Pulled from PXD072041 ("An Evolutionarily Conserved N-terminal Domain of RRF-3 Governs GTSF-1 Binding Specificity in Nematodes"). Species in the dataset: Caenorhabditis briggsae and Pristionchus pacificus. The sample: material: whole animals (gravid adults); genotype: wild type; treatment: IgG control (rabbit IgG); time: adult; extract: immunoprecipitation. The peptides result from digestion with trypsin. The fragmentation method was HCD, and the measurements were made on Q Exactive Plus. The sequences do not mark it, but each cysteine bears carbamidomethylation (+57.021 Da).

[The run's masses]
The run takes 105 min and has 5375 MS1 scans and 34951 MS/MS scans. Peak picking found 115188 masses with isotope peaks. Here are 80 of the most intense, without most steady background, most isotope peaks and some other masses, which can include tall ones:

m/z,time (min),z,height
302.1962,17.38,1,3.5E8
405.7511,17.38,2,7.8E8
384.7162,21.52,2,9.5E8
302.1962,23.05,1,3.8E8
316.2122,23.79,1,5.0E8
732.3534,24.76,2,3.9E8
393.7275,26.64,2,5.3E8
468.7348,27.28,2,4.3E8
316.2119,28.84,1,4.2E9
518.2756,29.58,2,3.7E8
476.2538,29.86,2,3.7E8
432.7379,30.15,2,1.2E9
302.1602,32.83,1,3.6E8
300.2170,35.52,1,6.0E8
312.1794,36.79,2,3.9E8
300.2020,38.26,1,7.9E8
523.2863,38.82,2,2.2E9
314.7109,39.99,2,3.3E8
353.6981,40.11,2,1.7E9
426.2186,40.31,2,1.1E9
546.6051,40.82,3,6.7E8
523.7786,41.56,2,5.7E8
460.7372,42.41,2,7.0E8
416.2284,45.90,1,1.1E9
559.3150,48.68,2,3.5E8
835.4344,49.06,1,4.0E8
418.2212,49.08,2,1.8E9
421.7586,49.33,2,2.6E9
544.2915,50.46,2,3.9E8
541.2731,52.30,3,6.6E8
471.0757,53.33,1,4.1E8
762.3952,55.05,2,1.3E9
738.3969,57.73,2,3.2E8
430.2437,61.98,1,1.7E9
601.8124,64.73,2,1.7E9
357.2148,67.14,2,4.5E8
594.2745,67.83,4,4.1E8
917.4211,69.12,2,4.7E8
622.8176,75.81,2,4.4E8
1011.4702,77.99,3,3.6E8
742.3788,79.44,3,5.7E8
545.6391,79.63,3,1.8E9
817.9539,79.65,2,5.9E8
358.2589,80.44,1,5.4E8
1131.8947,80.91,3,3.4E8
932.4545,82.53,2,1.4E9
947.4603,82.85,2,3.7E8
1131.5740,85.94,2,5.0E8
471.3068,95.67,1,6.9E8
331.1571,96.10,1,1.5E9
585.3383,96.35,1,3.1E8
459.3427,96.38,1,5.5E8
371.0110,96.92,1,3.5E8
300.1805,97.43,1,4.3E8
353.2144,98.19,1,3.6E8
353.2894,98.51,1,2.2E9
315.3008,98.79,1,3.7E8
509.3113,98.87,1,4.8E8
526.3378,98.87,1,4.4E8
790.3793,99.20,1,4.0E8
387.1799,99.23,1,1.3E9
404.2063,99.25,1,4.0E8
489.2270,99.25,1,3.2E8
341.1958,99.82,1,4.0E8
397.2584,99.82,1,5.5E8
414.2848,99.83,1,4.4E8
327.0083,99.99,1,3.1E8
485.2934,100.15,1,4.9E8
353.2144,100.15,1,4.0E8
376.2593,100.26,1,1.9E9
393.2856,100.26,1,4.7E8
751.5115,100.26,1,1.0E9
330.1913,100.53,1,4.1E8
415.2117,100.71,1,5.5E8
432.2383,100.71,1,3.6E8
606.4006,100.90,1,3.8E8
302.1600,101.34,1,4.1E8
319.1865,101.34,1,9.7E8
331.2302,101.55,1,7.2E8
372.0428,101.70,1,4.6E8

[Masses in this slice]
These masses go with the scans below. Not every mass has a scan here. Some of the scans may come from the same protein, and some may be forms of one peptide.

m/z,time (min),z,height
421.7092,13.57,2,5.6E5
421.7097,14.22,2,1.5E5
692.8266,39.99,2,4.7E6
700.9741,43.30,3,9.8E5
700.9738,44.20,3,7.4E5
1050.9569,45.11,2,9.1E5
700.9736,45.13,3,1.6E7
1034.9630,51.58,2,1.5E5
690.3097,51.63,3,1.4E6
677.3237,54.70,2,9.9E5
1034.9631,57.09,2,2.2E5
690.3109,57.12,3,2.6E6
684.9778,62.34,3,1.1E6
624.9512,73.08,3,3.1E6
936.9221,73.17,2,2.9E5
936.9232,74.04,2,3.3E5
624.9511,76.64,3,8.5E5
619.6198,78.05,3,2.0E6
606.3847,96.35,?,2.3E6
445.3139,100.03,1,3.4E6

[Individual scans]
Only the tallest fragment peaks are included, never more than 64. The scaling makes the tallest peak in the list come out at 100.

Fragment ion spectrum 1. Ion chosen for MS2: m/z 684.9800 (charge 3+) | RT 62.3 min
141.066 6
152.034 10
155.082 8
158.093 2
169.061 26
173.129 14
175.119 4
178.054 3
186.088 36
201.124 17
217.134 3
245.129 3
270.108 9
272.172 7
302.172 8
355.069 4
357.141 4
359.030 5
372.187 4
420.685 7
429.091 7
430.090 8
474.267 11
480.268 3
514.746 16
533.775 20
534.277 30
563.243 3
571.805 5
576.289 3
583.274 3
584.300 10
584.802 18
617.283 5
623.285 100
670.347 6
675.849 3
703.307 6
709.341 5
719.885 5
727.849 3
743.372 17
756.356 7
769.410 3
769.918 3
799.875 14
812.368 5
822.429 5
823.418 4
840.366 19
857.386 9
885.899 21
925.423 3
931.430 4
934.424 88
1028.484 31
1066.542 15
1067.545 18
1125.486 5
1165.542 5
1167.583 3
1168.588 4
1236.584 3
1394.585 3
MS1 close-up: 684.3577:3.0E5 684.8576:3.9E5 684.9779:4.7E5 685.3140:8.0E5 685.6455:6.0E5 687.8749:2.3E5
Explained peaks:
175.119	y(1) +R
474.267	y(4) +EGL
743.372	y(7) +PGD
372.187	y(7)^2
931.430	y(9) +GM
1028.484	y(10) +P
514.746	y(10)^2
1165.542	y(11) +H
583.274	y(11)^2
1236.584	y(12) +A
727.849	y(14)^2 +AF
756.356	y(15)^2 +G
799.875	y(16)^2 +S
857.386	y(17)^2 +D
885.899	y(18)^2 +G
934.424	y(19)^2 +P
623.285	y(19)^3
186.088	b(2) +GQ
925.423	y(19)-H2O^2
169.061	b(2)-NH3
158.093	a(2)
155.082	int. PG
270.108	int. PGD
357.141	int. PGDS
Suggested sequence: GQPGDSGAFAHPGMPGDEGLR - almost certain, 99%
From: Emb-9 (WBGene00092082, A0A2A6BQ56, Pristionchus pacificus)

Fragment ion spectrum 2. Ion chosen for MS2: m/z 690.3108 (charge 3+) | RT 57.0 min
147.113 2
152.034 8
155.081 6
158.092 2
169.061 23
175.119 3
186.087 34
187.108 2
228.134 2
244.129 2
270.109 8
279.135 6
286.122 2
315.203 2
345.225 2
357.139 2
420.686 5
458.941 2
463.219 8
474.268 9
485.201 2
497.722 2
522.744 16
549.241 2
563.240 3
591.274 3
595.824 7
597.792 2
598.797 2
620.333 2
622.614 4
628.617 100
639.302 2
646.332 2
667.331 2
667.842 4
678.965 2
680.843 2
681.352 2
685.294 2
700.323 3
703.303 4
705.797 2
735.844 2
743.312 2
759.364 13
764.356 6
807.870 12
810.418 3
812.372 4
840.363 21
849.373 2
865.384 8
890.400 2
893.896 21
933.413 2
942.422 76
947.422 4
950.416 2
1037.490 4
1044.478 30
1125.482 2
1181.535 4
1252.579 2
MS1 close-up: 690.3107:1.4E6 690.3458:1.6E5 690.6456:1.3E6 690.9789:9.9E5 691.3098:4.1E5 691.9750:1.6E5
Against scan 1, the neutral mass is about 15.99 Da heavier. Shared peaks include that scan's b(2), y(1) and y(4). Shifted by that mass, divided by the ion's charge: that scan's y(9) to 947.422, y(10) to 1044.478, y(10)^2 to 522.744, y(11) to 1181.535, y(11)^2 to 591.274.
Explained peaks:
175.119	y(1) +R
345.225	y(3) +GL
474.268	y(4) +E
890.400	y(8)
947.422	y(9) +G
1044.478	y(10) +P
522.744	y(10)^2
1181.535	y(11) +H
591.274	y(11)^2
1252.579	y(12) +A
700.323	y(13)^2 +F
735.844	y(14)^2 +A
764.356	y(15)^2 +G
807.870	y(16)^2 +S
865.384	y(17)^2 +D
893.896	y(18)^2 +G
942.422	y(19)^2 +P
628.617	y(19)^3
186.087	b(2) +GQ
933.413	y(19)-H2O^2
169.061	b(2)-NH3
703.303	b(15)-H2O^2
158.092	a(2)
155.081	int. PG
270.109	int. PGD
357.139	int. PGDS
485.201	int. PGDSGA
Suggested sequence: GQPGDSGAFAHPGM[Oxidation]PGDEGLR - more likely than not, 65%; alternatively GQPGDSGAFAHPGMP[Oxidation]GDEGLR - less likely, 35%
Localization is not certain.
From: Emb-9 (WBGene00092082, A0A2A6BQ56, Pristionchus pacificus)

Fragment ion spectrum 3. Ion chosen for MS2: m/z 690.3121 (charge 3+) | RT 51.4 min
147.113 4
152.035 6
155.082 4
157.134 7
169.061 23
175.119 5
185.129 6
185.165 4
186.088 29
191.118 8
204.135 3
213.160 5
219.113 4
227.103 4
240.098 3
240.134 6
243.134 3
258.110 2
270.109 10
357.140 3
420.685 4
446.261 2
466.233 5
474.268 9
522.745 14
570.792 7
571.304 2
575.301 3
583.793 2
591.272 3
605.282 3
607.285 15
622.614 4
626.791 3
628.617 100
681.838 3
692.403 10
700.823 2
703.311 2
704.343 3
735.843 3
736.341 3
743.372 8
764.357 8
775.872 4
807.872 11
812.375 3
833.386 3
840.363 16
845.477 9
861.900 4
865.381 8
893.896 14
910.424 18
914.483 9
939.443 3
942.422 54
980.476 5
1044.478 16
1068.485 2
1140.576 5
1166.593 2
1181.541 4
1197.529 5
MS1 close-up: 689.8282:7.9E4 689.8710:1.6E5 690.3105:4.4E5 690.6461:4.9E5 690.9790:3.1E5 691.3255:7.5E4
Against scan 1, the neutral mass is about 16.00 Da heavier. Recurring here: that scan's b(2), y(1), y(4) and y(7). Moved by the same mass, divided by the ion's charge: scan 1's y(10) to 1044.478, y(10)^2 to 522.745, y(11) to 1181.541, y(11)^2 to 591.272, y(14)^2 to 735.843.
Explained peaks:
175.119	y(1) +R
474.268	y(4) +EGL
743.372	y(7) +PGD
1044.478	y(10) +PGM[Oxidation]
522.745	y(10)^2
1181.541	y(11) +H
591.272	y(11)^2
626.791	y(12)^2 +A
735.843	y(14)^2 +AF
764.357	y(15)^2 +G
807.872	y(16)^2 +S
865.381	y(17)^2 +D
893.896	y(18)^2 +G
942.422	y(19)^2 +P
628.617	y(19)^3
186.088	b(2) +GQ
980.476	y(10)-CH4SO
775.872	y(16)-CH4SO^2
833.386	y(17)-CH4SO^2
861.900	y(18)-CH4SO^2
910.424	y(19)-CH4SO^2
169.061	b(2)-NH3
270.109	int. PGD
357.140	int. PGDS
736.341	y(14)^2 M+1
Suggested sequence: GQPGDSGAFAHPGM[Oxidation]PGDEGLR - almost certain, 99%
From: Emb-9 (WBGene00092082, A0A2A6BQ56, Pristionchus pacificus)

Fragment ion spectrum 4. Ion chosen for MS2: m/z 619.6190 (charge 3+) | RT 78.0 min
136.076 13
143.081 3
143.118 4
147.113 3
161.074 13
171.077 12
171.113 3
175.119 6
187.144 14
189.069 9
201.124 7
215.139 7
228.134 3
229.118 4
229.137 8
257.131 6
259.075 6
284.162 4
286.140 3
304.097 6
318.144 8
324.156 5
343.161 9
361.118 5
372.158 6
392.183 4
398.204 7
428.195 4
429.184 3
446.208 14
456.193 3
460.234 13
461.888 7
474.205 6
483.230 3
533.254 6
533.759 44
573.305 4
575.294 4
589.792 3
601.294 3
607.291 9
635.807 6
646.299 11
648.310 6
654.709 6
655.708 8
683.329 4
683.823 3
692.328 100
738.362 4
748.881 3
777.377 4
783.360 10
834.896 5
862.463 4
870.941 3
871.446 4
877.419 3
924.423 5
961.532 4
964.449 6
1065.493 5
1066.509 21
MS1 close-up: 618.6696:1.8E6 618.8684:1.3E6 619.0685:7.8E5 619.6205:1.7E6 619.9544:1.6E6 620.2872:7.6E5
Explained peaks:
175.119	y(1) +R
460.234	y(4) +PGM
646.299	y(6) +GE
783.360	y(7) +H
392.183	y(7)^2
1066.509	y(10) +P[Oxidation]GL
533.759	y(10)^2
607.291	y(11)^2 +F
635.807	y(12)^2 +G
692.328	y(13)^2 +P[Oxidation]
777.377	y(15)^2 +GL
834.896	y(16)^2 +D
189.069	b(2) +GM
304.097	b(3) +D
361.118	b(4) +G
474.205	b(5) +L
286.140	y(5)-H2O^2
683.329	y(13)-H2O^2
683.823	y(13)-NH3^2
456.193	b(5)-H2O
161.074	a(2)
446.208	a(5)
143.081	int. P[Oxidation]G-CO
143.118	int. GL-CO
171.077	int. P[Oxidation]G
171.113	int. GL
284.162	int. GLP[Oxidation]
318.144	int. P[Oxidation]GF
Suggested sequence: GMDGLP[Oxidation]GFP[Oxidation]GLHGEPGMR - more likely than not, 75%
From: Emb-9 (WBGene00092082, A0A2A6BQ56, Pristionchus pacificus), if the peptide is right

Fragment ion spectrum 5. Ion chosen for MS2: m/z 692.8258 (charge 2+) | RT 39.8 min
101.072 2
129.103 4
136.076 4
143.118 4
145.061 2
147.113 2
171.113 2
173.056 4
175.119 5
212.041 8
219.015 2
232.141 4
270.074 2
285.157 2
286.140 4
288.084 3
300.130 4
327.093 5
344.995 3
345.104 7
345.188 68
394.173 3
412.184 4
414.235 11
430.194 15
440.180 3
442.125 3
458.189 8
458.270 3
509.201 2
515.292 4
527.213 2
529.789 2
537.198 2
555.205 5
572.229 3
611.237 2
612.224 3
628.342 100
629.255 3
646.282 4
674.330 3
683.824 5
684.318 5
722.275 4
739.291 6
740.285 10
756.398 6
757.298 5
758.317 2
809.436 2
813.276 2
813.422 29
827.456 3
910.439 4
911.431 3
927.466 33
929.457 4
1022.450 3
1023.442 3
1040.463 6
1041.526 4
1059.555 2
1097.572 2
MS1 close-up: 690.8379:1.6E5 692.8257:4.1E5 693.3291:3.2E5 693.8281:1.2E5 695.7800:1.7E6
Explained peaks:
175.119	y(1) +R
232.141	y(2) +G
345.188	y(3) +P[Oxidation]
458.270	y(4) +L
515.292	y(5) +G
628.342	y(6) +P[Oxidation]
756.398	y(7) +Q
813.422	y(8) +G
927.466	y(9) +N
1097.572	y(11) +GL
173.056	b(2) +GD
288.084	b(3) +D
345.104	b(4) +G
458.189	b(5) +L
572.229	b(6) +N
629.255	b(7) +G
1040.463	b(11)
910.439	y(9)-NH3
270.074	b(3)-H2O
327.093	b(4)-H2O
440.180	b(5)-H2O
555.205	b(6)-NH3
611.237	b(7)-H2O
612.224	b(7)-NH3
739.291	b(8)-H2O
740.285	b(8)-NH3
1022.450	b(11)-H2O
1023.442	b(11)-NH3
145.061	a(2)
430.194	a(5)
683.824	parent-H2O^2
684.318	parent-NH3^2
143.118	int. GL-CO
171.113	int. GL
285.157	int. GLN
286.140	int. DGL
300.130	int. NGQ
101.072	immonium Q
Suggested sequence: GDDGLNGQP[Oxidation]GLP[Oxidation]GR - highly likely, 90%
From: Emb-9 (WBGene00092082, A0A2A6BQ56, Pristionchus pacificus)

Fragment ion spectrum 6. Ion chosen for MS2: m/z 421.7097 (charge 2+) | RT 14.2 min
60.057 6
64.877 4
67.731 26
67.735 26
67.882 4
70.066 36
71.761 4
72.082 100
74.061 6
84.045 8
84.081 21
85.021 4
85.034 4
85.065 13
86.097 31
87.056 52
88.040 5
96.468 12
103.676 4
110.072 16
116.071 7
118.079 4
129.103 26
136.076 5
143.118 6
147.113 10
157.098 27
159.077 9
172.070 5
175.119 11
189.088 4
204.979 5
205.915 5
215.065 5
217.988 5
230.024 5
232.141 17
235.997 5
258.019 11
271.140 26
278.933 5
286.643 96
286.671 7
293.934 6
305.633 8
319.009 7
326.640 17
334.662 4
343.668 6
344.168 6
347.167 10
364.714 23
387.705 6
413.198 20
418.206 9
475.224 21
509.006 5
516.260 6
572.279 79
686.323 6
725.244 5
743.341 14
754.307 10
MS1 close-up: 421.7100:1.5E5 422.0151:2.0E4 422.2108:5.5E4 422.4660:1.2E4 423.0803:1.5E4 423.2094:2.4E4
Explained peaks:
175.119	y(1) +R
232.141	y(2) +G
347.167	y(3) +N[Deamidated]
418.206	y(4) +A
475.224	y(5) +G
572.279	y(6) +P
286.643	y(6)^2
686.323	y(7) +N
343.668	y(7)^2
743.341	y(8) +G
157.098	b(2) +VG
271.140	b(3) +N
129.103	a(2)
413.198	parent-NH3^2
172.070	int. GN
70.066	immonium P
72.082	immonium V
87.056	immonium N
Suggested sequence: VGNPGAN[Deamidated]GR - almost certain, 99%
From: Emb-9 (WBGene00092082, A0A2A6BQ56, Pristionchus pacificus)

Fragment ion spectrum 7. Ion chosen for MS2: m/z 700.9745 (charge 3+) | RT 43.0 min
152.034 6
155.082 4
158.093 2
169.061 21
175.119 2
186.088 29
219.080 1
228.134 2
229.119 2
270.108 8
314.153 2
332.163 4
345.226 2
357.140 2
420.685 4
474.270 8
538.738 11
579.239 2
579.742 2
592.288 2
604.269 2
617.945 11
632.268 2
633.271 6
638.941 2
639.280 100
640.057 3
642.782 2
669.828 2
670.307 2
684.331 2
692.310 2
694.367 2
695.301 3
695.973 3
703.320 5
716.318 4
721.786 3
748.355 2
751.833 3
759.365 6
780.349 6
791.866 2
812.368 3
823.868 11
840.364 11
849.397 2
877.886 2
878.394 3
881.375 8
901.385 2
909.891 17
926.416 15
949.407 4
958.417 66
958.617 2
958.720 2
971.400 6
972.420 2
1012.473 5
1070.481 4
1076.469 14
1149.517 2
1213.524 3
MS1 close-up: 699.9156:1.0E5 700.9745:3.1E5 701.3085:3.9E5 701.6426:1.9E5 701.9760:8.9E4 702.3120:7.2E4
Against scan 3, the neutral mass is about 31.99 Da heavier. The peaks in common include scan 3's b(2), y(1) and y(4). Moved by the same mass, divided by the ion's charge: that scan's y(10) to 1076.469, y(10)^2 to 538.738, y(11) to 1213.524, y(12)^2 to 642.782, y(14)^2 to 751.833.
Explained peaks:
175.119	y(1) +R
345.226	y(3) +GL
474.270	y(4) +E
759.365	y(7) +P[Oxidation]GD
1076.469	y(10) +P[Oxidation]GM[Oxidation]
538.738	y(10)^2
1213.524	y(11) +H
642.782	y(12)^2 +A
716.318	y(13)^2 +F
751.833	y(14)^2 +A
780.349	y(15)^2 +G
823.868	y(16)^2 +S
881.375	y(17)^2 +D
909.891	y(18)^2 +G
958.417	y(19)^2 +P
639.280	y(19)^3
186.088	b(2) +GQ
1012.473	y(10)-CH4SO
748.355	y(15)-CH4SO^2
791.866	y(16)-CH4SO^2
877.886	y(18)-CH4SO^2
901.385	y(18)-NH3^2
926.416	y(19)-CH4SO^2
949.407	y(19)-H2O^2
169.061	b(2)-NH3
158.093	a(2)
695.301	parent-NH3^3
155.082	int. PG
270.108	int. PGD
357.140	int. PGDS
878.394	y(18)-CH4SO^2 M+1
Suggested sequence: GQPGDSGAFAHP[Oxidation]GM[Oxidation]P[Oxidation]GDEGLR - more likely than not, 75%
From: Emb-9 (WBGene00092082, A0A2A6BQ56, Pristionchus pacificus), if the peptide is right

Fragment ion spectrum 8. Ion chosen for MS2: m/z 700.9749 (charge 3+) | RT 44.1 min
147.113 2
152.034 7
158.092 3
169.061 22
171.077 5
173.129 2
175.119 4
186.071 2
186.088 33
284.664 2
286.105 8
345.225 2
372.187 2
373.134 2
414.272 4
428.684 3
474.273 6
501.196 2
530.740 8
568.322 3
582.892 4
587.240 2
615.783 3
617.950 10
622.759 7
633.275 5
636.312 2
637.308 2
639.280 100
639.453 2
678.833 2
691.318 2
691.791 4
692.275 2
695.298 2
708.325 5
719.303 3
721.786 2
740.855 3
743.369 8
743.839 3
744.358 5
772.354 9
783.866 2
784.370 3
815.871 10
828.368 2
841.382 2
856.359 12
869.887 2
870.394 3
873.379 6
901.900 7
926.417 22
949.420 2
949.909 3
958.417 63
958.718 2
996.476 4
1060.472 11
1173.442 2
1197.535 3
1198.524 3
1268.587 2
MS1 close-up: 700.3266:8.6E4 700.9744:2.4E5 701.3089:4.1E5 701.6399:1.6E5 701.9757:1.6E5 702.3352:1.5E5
Against scan 3, this peptide measures about 31.99 Da heavier. Recurring here: scan 3's b(2), y(1), y(4) and y(7). Moved by the same mass, divided by the ion's charge: that scan's y(19)^2 to 958.417, y(19)^3 to 639.280.
Explained peaks:
175.119	y(1) +R
345.225	y(3) +GL
474.273	y(4) +E
743.369	y(7) +PGD
372.187	y(7)^2
1060.472	y(10) +P[Oxidation]GM[Oxidation]
530.740	y(10)^2
1197.535	y(11) +H
1268.587	y(12) +A
708.325	y(13)^2 +F
743.839	y(14)^2 +A
772.354	y(15)^2 +G
815.871	y(16)^2 +S
873.379	y(17)^2 +D
901.900	y(18)^2 +G
958.417	y(19)^2 +P[Oxidation]
639.280	y(19)^3
186.088	b(2) +GQ
996.476	y(10)-CH4SO
783.866	y(16)-CH4SO^2
841.382	y(17)-CH4SO^2
926.417	y(19)-CH4SO^2
949.420	y(19)-H2O^2
949.909	y(19)-NH3^2
169.061	b(2)-NH3
719.303	b(15)-H2O^2
158.092	a(2)
695.298	parent-NH3^3
171.077	int. P[Oxidation]G
286.105	int. P[Oxidation]GD
373.134	int. P[Oxidation]GDS
501.196	int. P[Oxidation]GDSGA
784.370	y(16)-CH4SO^2 M+1
Suggested sequence: GQP[Oxidation]GDSGAFAHP[Oxidation]GM[Oxidation]PGDEGLR - more likely than not, 75%
From: Emb-9 (WBGene00092082, A0A2A6BQ56, Pristionchus pacificus), if the peptide is right

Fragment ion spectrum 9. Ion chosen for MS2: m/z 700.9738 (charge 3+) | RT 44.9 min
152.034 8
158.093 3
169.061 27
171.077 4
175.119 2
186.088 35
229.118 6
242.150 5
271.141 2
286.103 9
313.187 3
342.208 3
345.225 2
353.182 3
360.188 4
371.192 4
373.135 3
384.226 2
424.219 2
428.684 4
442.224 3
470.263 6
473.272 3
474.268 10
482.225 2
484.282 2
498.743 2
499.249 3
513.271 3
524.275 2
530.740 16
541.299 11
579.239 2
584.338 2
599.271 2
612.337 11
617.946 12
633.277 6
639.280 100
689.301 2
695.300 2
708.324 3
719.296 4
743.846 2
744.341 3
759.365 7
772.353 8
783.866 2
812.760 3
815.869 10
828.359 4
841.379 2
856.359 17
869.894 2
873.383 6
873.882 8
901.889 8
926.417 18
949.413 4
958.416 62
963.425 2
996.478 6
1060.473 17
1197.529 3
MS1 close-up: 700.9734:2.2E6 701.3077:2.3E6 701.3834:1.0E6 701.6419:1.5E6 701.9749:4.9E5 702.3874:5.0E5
Against scan 3, this peptide measures about 31.99 Da heavier. Recurring here: scan 3's b(2), y(1) and y(4). Shifted by that mass, divided by the ion's charge: that scan's y(19)^2 to 958.416, y(19)^3 to 639.280.
Explained peaks:
175.119	y(1) +R
345.225	y(3) +GL
474.268	y(4) +E
759.365	y(7) +P[Oxidation]GD
963.425	y(9) +GM[Oxidation]
1060.473	y(10) +P
530.740	y(10)^2
1197.529	y(11) +H
599.271	y(11)^2
708.324	y(13)^2 +FA
743.846	y(14)^2 +A
772.353	y(15)^2 +G
815.869	y(16)^2 +S
873.383	y(17)^2 +D
901.889	y(18)^2 +G
958.416	y(19)^2 +P[Oxidation]
639.280	y(19)^3
186.088	b(2) +GQ
996.478	y(10)-CH4SO
498.743	y(10)-CH4SO^2
783.866	y(16)-CH4SO^2
841.379	y(17)-CH4SO^2
869.894	y(18)-CH4SO^2
926.417	y(19)-CH4SO^2
949.413	y(19)-H2O^2
169.061	b(2)-NH3
719.296	b(15)-H2O^2
158.093	a(2)
271.141	a(3)
695.300	parent-NH3^3
171.077	int. P[Oxidation]G
286.103	int. P[Oxidation]GD
373.135	int. P[Oxidation]GDS
744.341	y(14)^2 M+1
873.882	y(17)^2 M+1
Suggested sequence: GQP[Oxidation]GDSGAFAHPGM[Oxidation]P[Oxidation]GDEGLR - more likely than not, 65%; alternatively GQP[Oxidation]GDSGAFAHP[Oxidation]GMP[Oxidation]GDEGLR - less likely, 10%
Localization is not certain.
From: Emb-9 (WBGene00092082, A0A2A6BQ56, Pristionchus pacificus), if the peptide is right

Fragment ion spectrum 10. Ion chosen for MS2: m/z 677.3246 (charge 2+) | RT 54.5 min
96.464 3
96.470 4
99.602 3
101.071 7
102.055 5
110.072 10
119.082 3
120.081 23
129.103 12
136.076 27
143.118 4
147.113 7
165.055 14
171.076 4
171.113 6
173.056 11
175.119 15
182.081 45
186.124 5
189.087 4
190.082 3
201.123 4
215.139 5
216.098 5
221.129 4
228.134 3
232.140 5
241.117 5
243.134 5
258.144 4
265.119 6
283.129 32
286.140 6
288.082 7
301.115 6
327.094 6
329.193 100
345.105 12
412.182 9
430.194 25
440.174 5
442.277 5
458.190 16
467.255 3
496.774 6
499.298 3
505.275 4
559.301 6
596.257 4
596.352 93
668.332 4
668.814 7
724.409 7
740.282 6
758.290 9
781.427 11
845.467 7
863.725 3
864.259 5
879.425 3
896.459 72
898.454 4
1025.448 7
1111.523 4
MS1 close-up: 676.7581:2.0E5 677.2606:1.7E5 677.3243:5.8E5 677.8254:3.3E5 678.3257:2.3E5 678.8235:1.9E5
Relative to scan 5, the neutral mass is about 31.00 Da lighter. Recurring here: that scan's b(2), b(3), b(4), b(5), y(1) and y(2). Shifted by that mass: scan 5's y(9) to 896.459.
Explained peaks:
175.119	y(1) +R
232.140	y(2) +G
329.193	y(3) +P
442.277	y(4) +L
499.298	y(5) +G
596.352	y(6) +P
724.409	y(7) +Q
781.427	y(8) +G
896.459	y(9) +N[Deamidated]
505.275	y(10)^2 +L
173.056	b(2) +GD
288.082	b(3) +D
345.105	b(4) +G
458.190	b(5) +L
758.290	b(8) +N[Deamidated]GQ
1025.448	b(11) +PGL
879.425	y(9)-NH3
327.094	b(4)-H2O
440.174	b(5)-H2O
740.282	b(8)-H2O
430.194	a(5)
668.814	parent-NH3^2
143.118	int. GL-CO
171.113	int. GL
286.140	int. DGL
301.115	int. N[Deamidated]GQ
101.071	immonium Q
Suggested sequence: GDDGLN[Deamidated]GQPGLPGR - almost certain, 99%
From: Emb-9 (WBGene00092082, A0A2A6BQ56, Pristionchus pacificus)

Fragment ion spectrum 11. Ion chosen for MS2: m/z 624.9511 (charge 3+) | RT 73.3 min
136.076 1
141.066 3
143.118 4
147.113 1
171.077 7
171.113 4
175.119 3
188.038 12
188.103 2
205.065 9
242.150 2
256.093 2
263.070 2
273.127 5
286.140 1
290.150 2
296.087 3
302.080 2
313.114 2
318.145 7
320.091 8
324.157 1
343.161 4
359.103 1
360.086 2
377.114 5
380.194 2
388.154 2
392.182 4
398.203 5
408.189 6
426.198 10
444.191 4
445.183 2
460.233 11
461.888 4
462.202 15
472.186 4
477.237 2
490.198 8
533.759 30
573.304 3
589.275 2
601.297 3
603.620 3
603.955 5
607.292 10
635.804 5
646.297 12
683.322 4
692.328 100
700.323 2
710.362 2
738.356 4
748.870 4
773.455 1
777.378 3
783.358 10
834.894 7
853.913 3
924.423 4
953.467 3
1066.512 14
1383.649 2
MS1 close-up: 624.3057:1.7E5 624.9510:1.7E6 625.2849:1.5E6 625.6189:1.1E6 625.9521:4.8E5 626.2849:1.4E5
Explained peaks:
175.119	y(1) +R
460.233	y(4) +PGM
589.275	y(5) +E
646.297	y(6) +G
783.358	y(7) +H
392.182	y(7)^2
953.467	y(9) +GL
477.237	y(9)^2
1066.512	y(10) +P[Oxidation]
533.759	y(10)^2
607.292	y(11)^2 +F
635.804	y(12)^2 +G
1383.649	y(13) +P[Oxidation]
692.328	y(13)^2
748.870	y(14)^2 +L
777.378	y(15)^2 +G
834.894	y(16)^2 +D
205.065	b(2) +GM[Oxidation]
320.091	b(3) +D
377.114	b(4) +G
490.198	b(5) +L
286.140	y(5)-H2O^2
683.322	y(13)-H2O^2
141.066	b(2)-CH4SO
256.093	b(3)-CH4SO
302.080	b(3)-H2O
313.114	b(4)-CH4SO
359.103	b(4)-H2O
426.198	b(5)-CH4SO
472.186	b(5)-H2O
462.202	a(5)
603.620	parent-CH4SO^3
143.118	int. GL-CO
171.077	int. P[Oxidation]G
171.113	int. GL
263.070	int. M[Oxidation]D
318.145	int. P[Oxidation]GF
601.297	int. P[Oxidation]GFP[Oxidation]GL
603.955	parent-CH4SO^3 M+1
Suggested sequence: GM[Oxidation]DGLP[Oxidation]GFP[Oxidation]GLHGEPGMR - highly likely, 90%
From: Emb-9 (WBGene00092082, A0A2A6BQ56, Pristionchus pacificus)

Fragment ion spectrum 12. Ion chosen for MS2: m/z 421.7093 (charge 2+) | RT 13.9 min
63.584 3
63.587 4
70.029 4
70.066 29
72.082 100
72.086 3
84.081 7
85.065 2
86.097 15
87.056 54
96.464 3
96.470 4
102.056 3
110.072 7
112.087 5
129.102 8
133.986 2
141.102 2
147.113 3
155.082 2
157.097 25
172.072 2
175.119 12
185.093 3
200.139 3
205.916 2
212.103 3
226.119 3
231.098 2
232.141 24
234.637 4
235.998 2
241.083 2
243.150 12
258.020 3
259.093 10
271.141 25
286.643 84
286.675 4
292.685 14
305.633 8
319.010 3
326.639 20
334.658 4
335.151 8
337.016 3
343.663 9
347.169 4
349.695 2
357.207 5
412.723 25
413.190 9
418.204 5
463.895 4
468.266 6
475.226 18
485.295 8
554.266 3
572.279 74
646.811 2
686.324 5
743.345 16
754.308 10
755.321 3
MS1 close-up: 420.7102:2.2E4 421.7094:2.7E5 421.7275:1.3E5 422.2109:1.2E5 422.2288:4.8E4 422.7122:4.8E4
Same precursor as scan 6 and at about the same time. Recurring here: scan 6's y(3), y(4), y(5), y(6), y(6)^2, y(7), y(7)^2 and y(8).
Explained peaks:
175.119	y(1) +R
232.141	y(2) +G
347.169	y(3) +N[Deamidated]
418.204	y(4) +A
475.226	y(5) +G
572.279	y(6) +P
286.643	y(6)^2
686.324	y(7) +N
343.663	y(7)^2
743.345	y(8) +G
157.097	b(2) +VG
271.141	b(3) +N
335.151	y(7)-NH3^2
129.102	a(2)
155.082	int. PG
172.072	int. GN
212.103	int. NP
226.119	int. PGA
70.066	immonium P
72.082	immonium V
87.056	immonium N
112.087	immonium R-NH3
Suggested sequence: VGNPGAN[Deamidated]GR - almost certain, 99%
From: Emb-9 (WBGene00092082, A0A2A6BQ56, Pristionchus pacificus)

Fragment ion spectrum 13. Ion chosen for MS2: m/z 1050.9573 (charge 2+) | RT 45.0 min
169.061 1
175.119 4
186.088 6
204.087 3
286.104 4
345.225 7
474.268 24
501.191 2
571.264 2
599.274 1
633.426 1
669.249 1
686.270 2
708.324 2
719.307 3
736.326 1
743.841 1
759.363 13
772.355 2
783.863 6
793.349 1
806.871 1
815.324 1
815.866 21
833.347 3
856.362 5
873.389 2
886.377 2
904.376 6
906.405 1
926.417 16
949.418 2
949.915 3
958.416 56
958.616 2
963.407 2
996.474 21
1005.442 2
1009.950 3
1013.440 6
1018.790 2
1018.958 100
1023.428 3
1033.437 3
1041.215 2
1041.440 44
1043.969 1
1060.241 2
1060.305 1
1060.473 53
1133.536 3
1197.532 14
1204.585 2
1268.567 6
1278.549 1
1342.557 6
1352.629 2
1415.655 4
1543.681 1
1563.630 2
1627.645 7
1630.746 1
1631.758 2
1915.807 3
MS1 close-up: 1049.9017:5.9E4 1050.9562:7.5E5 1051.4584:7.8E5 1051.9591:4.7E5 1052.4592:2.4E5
Compared with scan 3, this peptide measures about 31.99 Da heavier. Shared peaks include scan 3's b(2), y(1) and y(4). Moved by the same mass, divided by the ion's charge: that scan's y(19)^2 to 958.416.
Explained peaks:
175.119	y(1) +R
345.225	y(3) +GL
474.268	y(4) +E
759.363	y(7) +P[Oxidation]GD
906.405	y(8) +M[Oxidation]
963.407	y(9) +G
1060.473	y(10) +P
1197.532	y(11) +H
599.274	y(11)^2
1268.567	y(12) +A
1415.655	y(13) +F
708.324	y(13)^2
743.841	y(14)^2 +A
1543.681	y(15) +G
772.355	y(15)^2
1630.746	y(16) +S
815.866	y(16)^2
873.389	y(17)^2 +D
1915.807	y(19) +P[Oxidation]G
958.416	y(19)^2
186.088	b(2) +GQ
686.270	b(8)
833.347	b(9) +F
904.376	b(10) +A
1041.440	b(11) +H
1342.557	b(14) +PGM[Oxidation]
1627.645	b(17) +P[Oxidation]GD
996.474	y(10)-CH4SO
1133.536	y(11)-CH4SO
806.871	y(16)-H2O^2
926.417	y(19)-CH4SO^2
949.418	y(19)-H2O^2
949.915	y(19)-NH3^2
1013.440	y(20)-H2O^2
169.061	b(2)-NH3
669.249	b(8)-NH3
815.324	b(9)-H2O
886.377	b(10)-H2O
1023.428	b(11)-H2O
1278.549	b(14)-CH4SO
719.307	b(15)-H2O^2
1018.958	parent-CH4SO^2
286.104	int. P[Oxidation]GD
501.191	int. P[Oxidation]GDSGA
1631.758	y(16) M+1
Suggested sequence: GQP[Oxidation]GDSGAFAHPGM[Oxidation]P[Oxidation]GDEGLR - more likely than not, 65%; alternatively GQP[Oxidation]GDSGAFAHP[Oxidation]GMP[Oxidation]GDEGLR - less likely, 5%
Localization is not certain.
From: Emb-9 (WBGene00092082, A0A2A6BQ56, Pristionchus pacificus), if the peptide is right

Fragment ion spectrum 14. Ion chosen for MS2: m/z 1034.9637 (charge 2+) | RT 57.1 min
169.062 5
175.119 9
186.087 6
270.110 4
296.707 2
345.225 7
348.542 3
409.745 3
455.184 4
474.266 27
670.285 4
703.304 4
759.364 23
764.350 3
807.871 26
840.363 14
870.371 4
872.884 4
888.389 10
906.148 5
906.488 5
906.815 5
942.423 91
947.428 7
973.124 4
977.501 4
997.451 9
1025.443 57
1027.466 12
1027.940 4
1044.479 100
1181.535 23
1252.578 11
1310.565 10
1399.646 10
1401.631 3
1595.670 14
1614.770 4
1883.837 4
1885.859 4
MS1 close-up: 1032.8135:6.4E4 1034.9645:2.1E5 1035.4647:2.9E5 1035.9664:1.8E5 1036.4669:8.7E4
The same neutral mass as scan 3, at another charge, but 6 min later. A modification may sit on another residue here, which would move the fragments between the two sites. Shared peaks include scan 3's b(2), y(1), y(4), y(10), y(11), y(15)^2, y(16)^2 and y(19)^2.
Explained peaks:
175.119	y(1) +R
345.225	y(3) +GL
474.266	y(4) +E
759.364	y(7) +P[Oxidation]GD
947.428	y(9) +GM
1044.479	y(10) +P
1181.535	y(11) +H
1252.578	y(12) +A
1399.646	y(13) +F
764.350	y(15)^2 +GA
807.871	y(16)^2 +S
1883.837	y(19) +PGD
942.423	y(19)^2
186.087	b(2) +GQ
455.184	b(5) +PGD
670.285	b(8) +SGA
888.389	b(10) +FA
1025.443	b(11) +H
1310.565	b(14) +PGM
1595.670	b(17) +P[Oxidation]GD
997.451	y(20)-H2O^2
169.062	b(2)-NH3
870.371	b(10)-H2O
703.304	b(15)-H2O^2
270.110	int. PGD
Suggested sequence: GQPGDSGAFAHPGMP[Oxidation]GDEGLR - highly likely, 90%; alternatively GQPGDSGAFAHPGM[Oxidation]PGDEGLR - less likely, 5%
Localization is not certain.
From: Emb-9 (WBGene00092082, A0A2A6BQ56, Pristionchus pacificus)

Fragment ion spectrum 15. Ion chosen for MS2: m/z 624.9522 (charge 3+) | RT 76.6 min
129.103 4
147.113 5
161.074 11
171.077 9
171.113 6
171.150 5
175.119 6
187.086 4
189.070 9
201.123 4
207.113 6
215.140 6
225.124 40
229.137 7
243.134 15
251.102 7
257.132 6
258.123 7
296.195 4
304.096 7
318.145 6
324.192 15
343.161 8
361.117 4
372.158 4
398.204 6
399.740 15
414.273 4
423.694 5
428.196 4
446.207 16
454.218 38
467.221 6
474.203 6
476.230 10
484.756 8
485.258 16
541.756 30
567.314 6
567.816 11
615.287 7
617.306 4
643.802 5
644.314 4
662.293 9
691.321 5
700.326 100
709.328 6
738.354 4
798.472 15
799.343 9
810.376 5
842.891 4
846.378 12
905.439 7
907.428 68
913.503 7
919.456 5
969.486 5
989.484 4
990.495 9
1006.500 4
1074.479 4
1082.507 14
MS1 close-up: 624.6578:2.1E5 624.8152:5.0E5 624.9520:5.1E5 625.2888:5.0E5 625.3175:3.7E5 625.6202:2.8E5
Explained peaks:
175.119	y(1) +R
476.230	y(4) +P[Oxidation]GM
662.293	y(6) +GE
1082.507	y(10)
541.756	y(10)^2
615.287	y(11)^2 +F
643.802	y(12)^2 +G
700.326	y(13)^2 +P[Oxidation]
842.891	y(16)^2 +DGL
189.070	b(2) +GM
304.096	b(3) +D
361.117	b(4) +G
474.203	b(5) +L
691.321	y(13)-H2O^2
161.074	a(2)
446.207	a(5)
318.145	int. P[Oxidation]GF
Suggested sequence: GMDGLP[Oxidation]GFP[Oxidation]GLHGEP[Oxidation]GMR - more likely than not, 65%; alternatively GMDGLP[Oxidation]GFP[Oxidation]GLHGEPGM[Oxidation]R - less likely, 10%
Localization is not certain.
From: Emb-9 (WBGene00092082, A0A2A6BQ56, Pristionchus pacificus), if the peptide is right

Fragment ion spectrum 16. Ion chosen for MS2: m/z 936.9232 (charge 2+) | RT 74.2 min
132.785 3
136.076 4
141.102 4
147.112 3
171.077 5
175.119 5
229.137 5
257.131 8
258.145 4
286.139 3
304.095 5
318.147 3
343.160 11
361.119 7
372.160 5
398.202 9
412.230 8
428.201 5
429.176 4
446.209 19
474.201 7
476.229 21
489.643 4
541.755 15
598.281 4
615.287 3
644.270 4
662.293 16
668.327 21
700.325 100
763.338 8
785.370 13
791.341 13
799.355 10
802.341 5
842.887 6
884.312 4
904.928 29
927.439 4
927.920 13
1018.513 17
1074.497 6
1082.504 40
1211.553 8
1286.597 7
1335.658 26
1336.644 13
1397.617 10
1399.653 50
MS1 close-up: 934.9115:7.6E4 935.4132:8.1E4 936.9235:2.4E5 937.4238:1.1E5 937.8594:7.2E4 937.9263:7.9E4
Explained peaks:
175.119	y(1) +R
476.229	y(4) +P[Oxidation]GM
662.293	y(6) +GE
799.355	y(7) +H
1082.504	y(10) +P[Oxidation]GL
541.755	y(10)^2
615.287	y(11)^2 +F
1286.597	y(12) +G
1399.653	y(13) +P[Oxidation]
700.325	y(13)^2
785.370	y(15)^2 +GL
842.887	y(16)^2 +D
304.095	b(3) +GMD
361.119	b(4) +G
474.201	b(5) +L
644.270	b(7) +P[Oxidation]G
791.341	b(8) +F
1074.497	b(11) +P[Oxidation]GL
1211.553	b(12) +H
1397.617	b(14) +GE
446.209	a(5)
927.920	parent-H2O^2
171.077	int. P[Oxidation]G
286.139	int. DGL
318.147	int. P[Oxidation]GF
Suggested sequence: GMDGLP[Oxidation]GFP[Oxidation]GLHGEP[Oxidation]GMR - more likely than not, 65%; alternatively GMDGLP[Oxidation]GFP[Oxidation]GLHGEPGM[Oxidation]R - less likely, 10%
Localization is not certain.
From: Emb-9 (WBGene00092082, A0A2A6BQ56, Pristionchus pacificus), if the peptide is right

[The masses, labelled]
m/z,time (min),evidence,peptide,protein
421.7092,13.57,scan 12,VGNPGAN[Deamidated]GR,Emb-9 (A0A2A6BQ56)
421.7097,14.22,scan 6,VGNPGAN[Deamidated]GR,Emb-9 (A0A2A6BQ56)
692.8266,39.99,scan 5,GDDGLNGQP[Oxidation]GLP[Oxidation]GR,Emb-9 (A0A2A6BQ56)
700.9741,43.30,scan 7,GQPGDSGAFAHP[Oxidation]GM[Oxidation]P[Oxidation]GDEGLR (uncertain),"Emb-9 (A0A2A6BQ56), if the peptide is right"
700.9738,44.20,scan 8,GQP[Oxidation]GDSGAFAHP[Oxidation]GM[Oxidation]PGDEGLR (uncertain),"Emb-9 (A0A2A6BQ56), if the peptide is right"
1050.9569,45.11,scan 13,GQP[Oxidation]GDSGAFAHPGM[Oxidation]P[Oxidation]GDEGLR (uncertain),"Emb-9 (A0A2A6BQ56), if the peptide is right"
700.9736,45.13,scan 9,GQP[Oxidation]GDSGAFAHPGM[Oxidation]P[Oxidation]GDEGLR (uncertain),"Emb-9 (A0A2A6BQ56), if the peptide is right"
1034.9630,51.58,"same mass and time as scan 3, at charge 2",GQPGDSGAFAHPGM[Oxidation]PGDEGLR,Emb-9 (A0A2A6BQ56)
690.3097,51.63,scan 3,GQPGDSGAFAHPGM[Oxidation]PGDEGLR,Emb-9 (A0A2A6BQ56)
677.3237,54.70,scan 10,GDDGLN[Deamidated]GQPGLPGR,Emb-9 (A0A2A6BQ56)
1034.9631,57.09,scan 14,GQPGDSGAFAHPGMP[Oxidation]GDEGLR (site uncertain),Emb-9 (A0A2A6BQ56)
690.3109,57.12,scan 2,GQPGDSGAFAHPGM[Oxidation]PGDEGLR (site uncertain),Emb-9 (A0A2A6BQ56)
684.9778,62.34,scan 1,GQPGDSGAFAHPGMPGDEGLR,Emb-9 (A0A2A6BQ56)
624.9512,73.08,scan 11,GM[Oxidation]DGLP[Oxidation]GFP[Oxidation]GLHGEPGMR,Emb-9 (A0A2A6BQ56)
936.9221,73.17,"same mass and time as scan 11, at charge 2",GM[Oxidation]DGLP[Oxidation]GFP[Oxidation]GLHGEPGMR,Emb-9 (A0A2A6BQ56)
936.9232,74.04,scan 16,GMDGLP[Oxidation]GFP[Oxidation]GLHGEP[Oxidation]GMR (uncertain),"Emb-9 (A0A2A6BQ56), if the peptide is right"
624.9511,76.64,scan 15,GMDGLP[Oxidation]GFP[Oxidation]GLHGEP[Oxidation]GMR (uncertain),"Emb-9 (A0A2A6BQ56), if the peptide is right"
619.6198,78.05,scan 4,GMDGLP[Oxidation]GFP[Oxidation]GLHGEPGMR (uncertain),"Emb-9 (A0A2A6BQ56), if the peptide is right"
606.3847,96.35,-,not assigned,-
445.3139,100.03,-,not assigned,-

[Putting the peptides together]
- Scans 1, 2, 3, 5, 6, 10, 11, 12 and 14: 4 peptides of Emb-9 (WBGene00092082, A0A2A6BQ56, Pristionchus pacificus). These scans cover residues 774-791, 845-858, 901-909 and 1031-1051 of its 1765 residues. Scans 4, 7, 8, 9, 13, 15 and 16 may belong here too.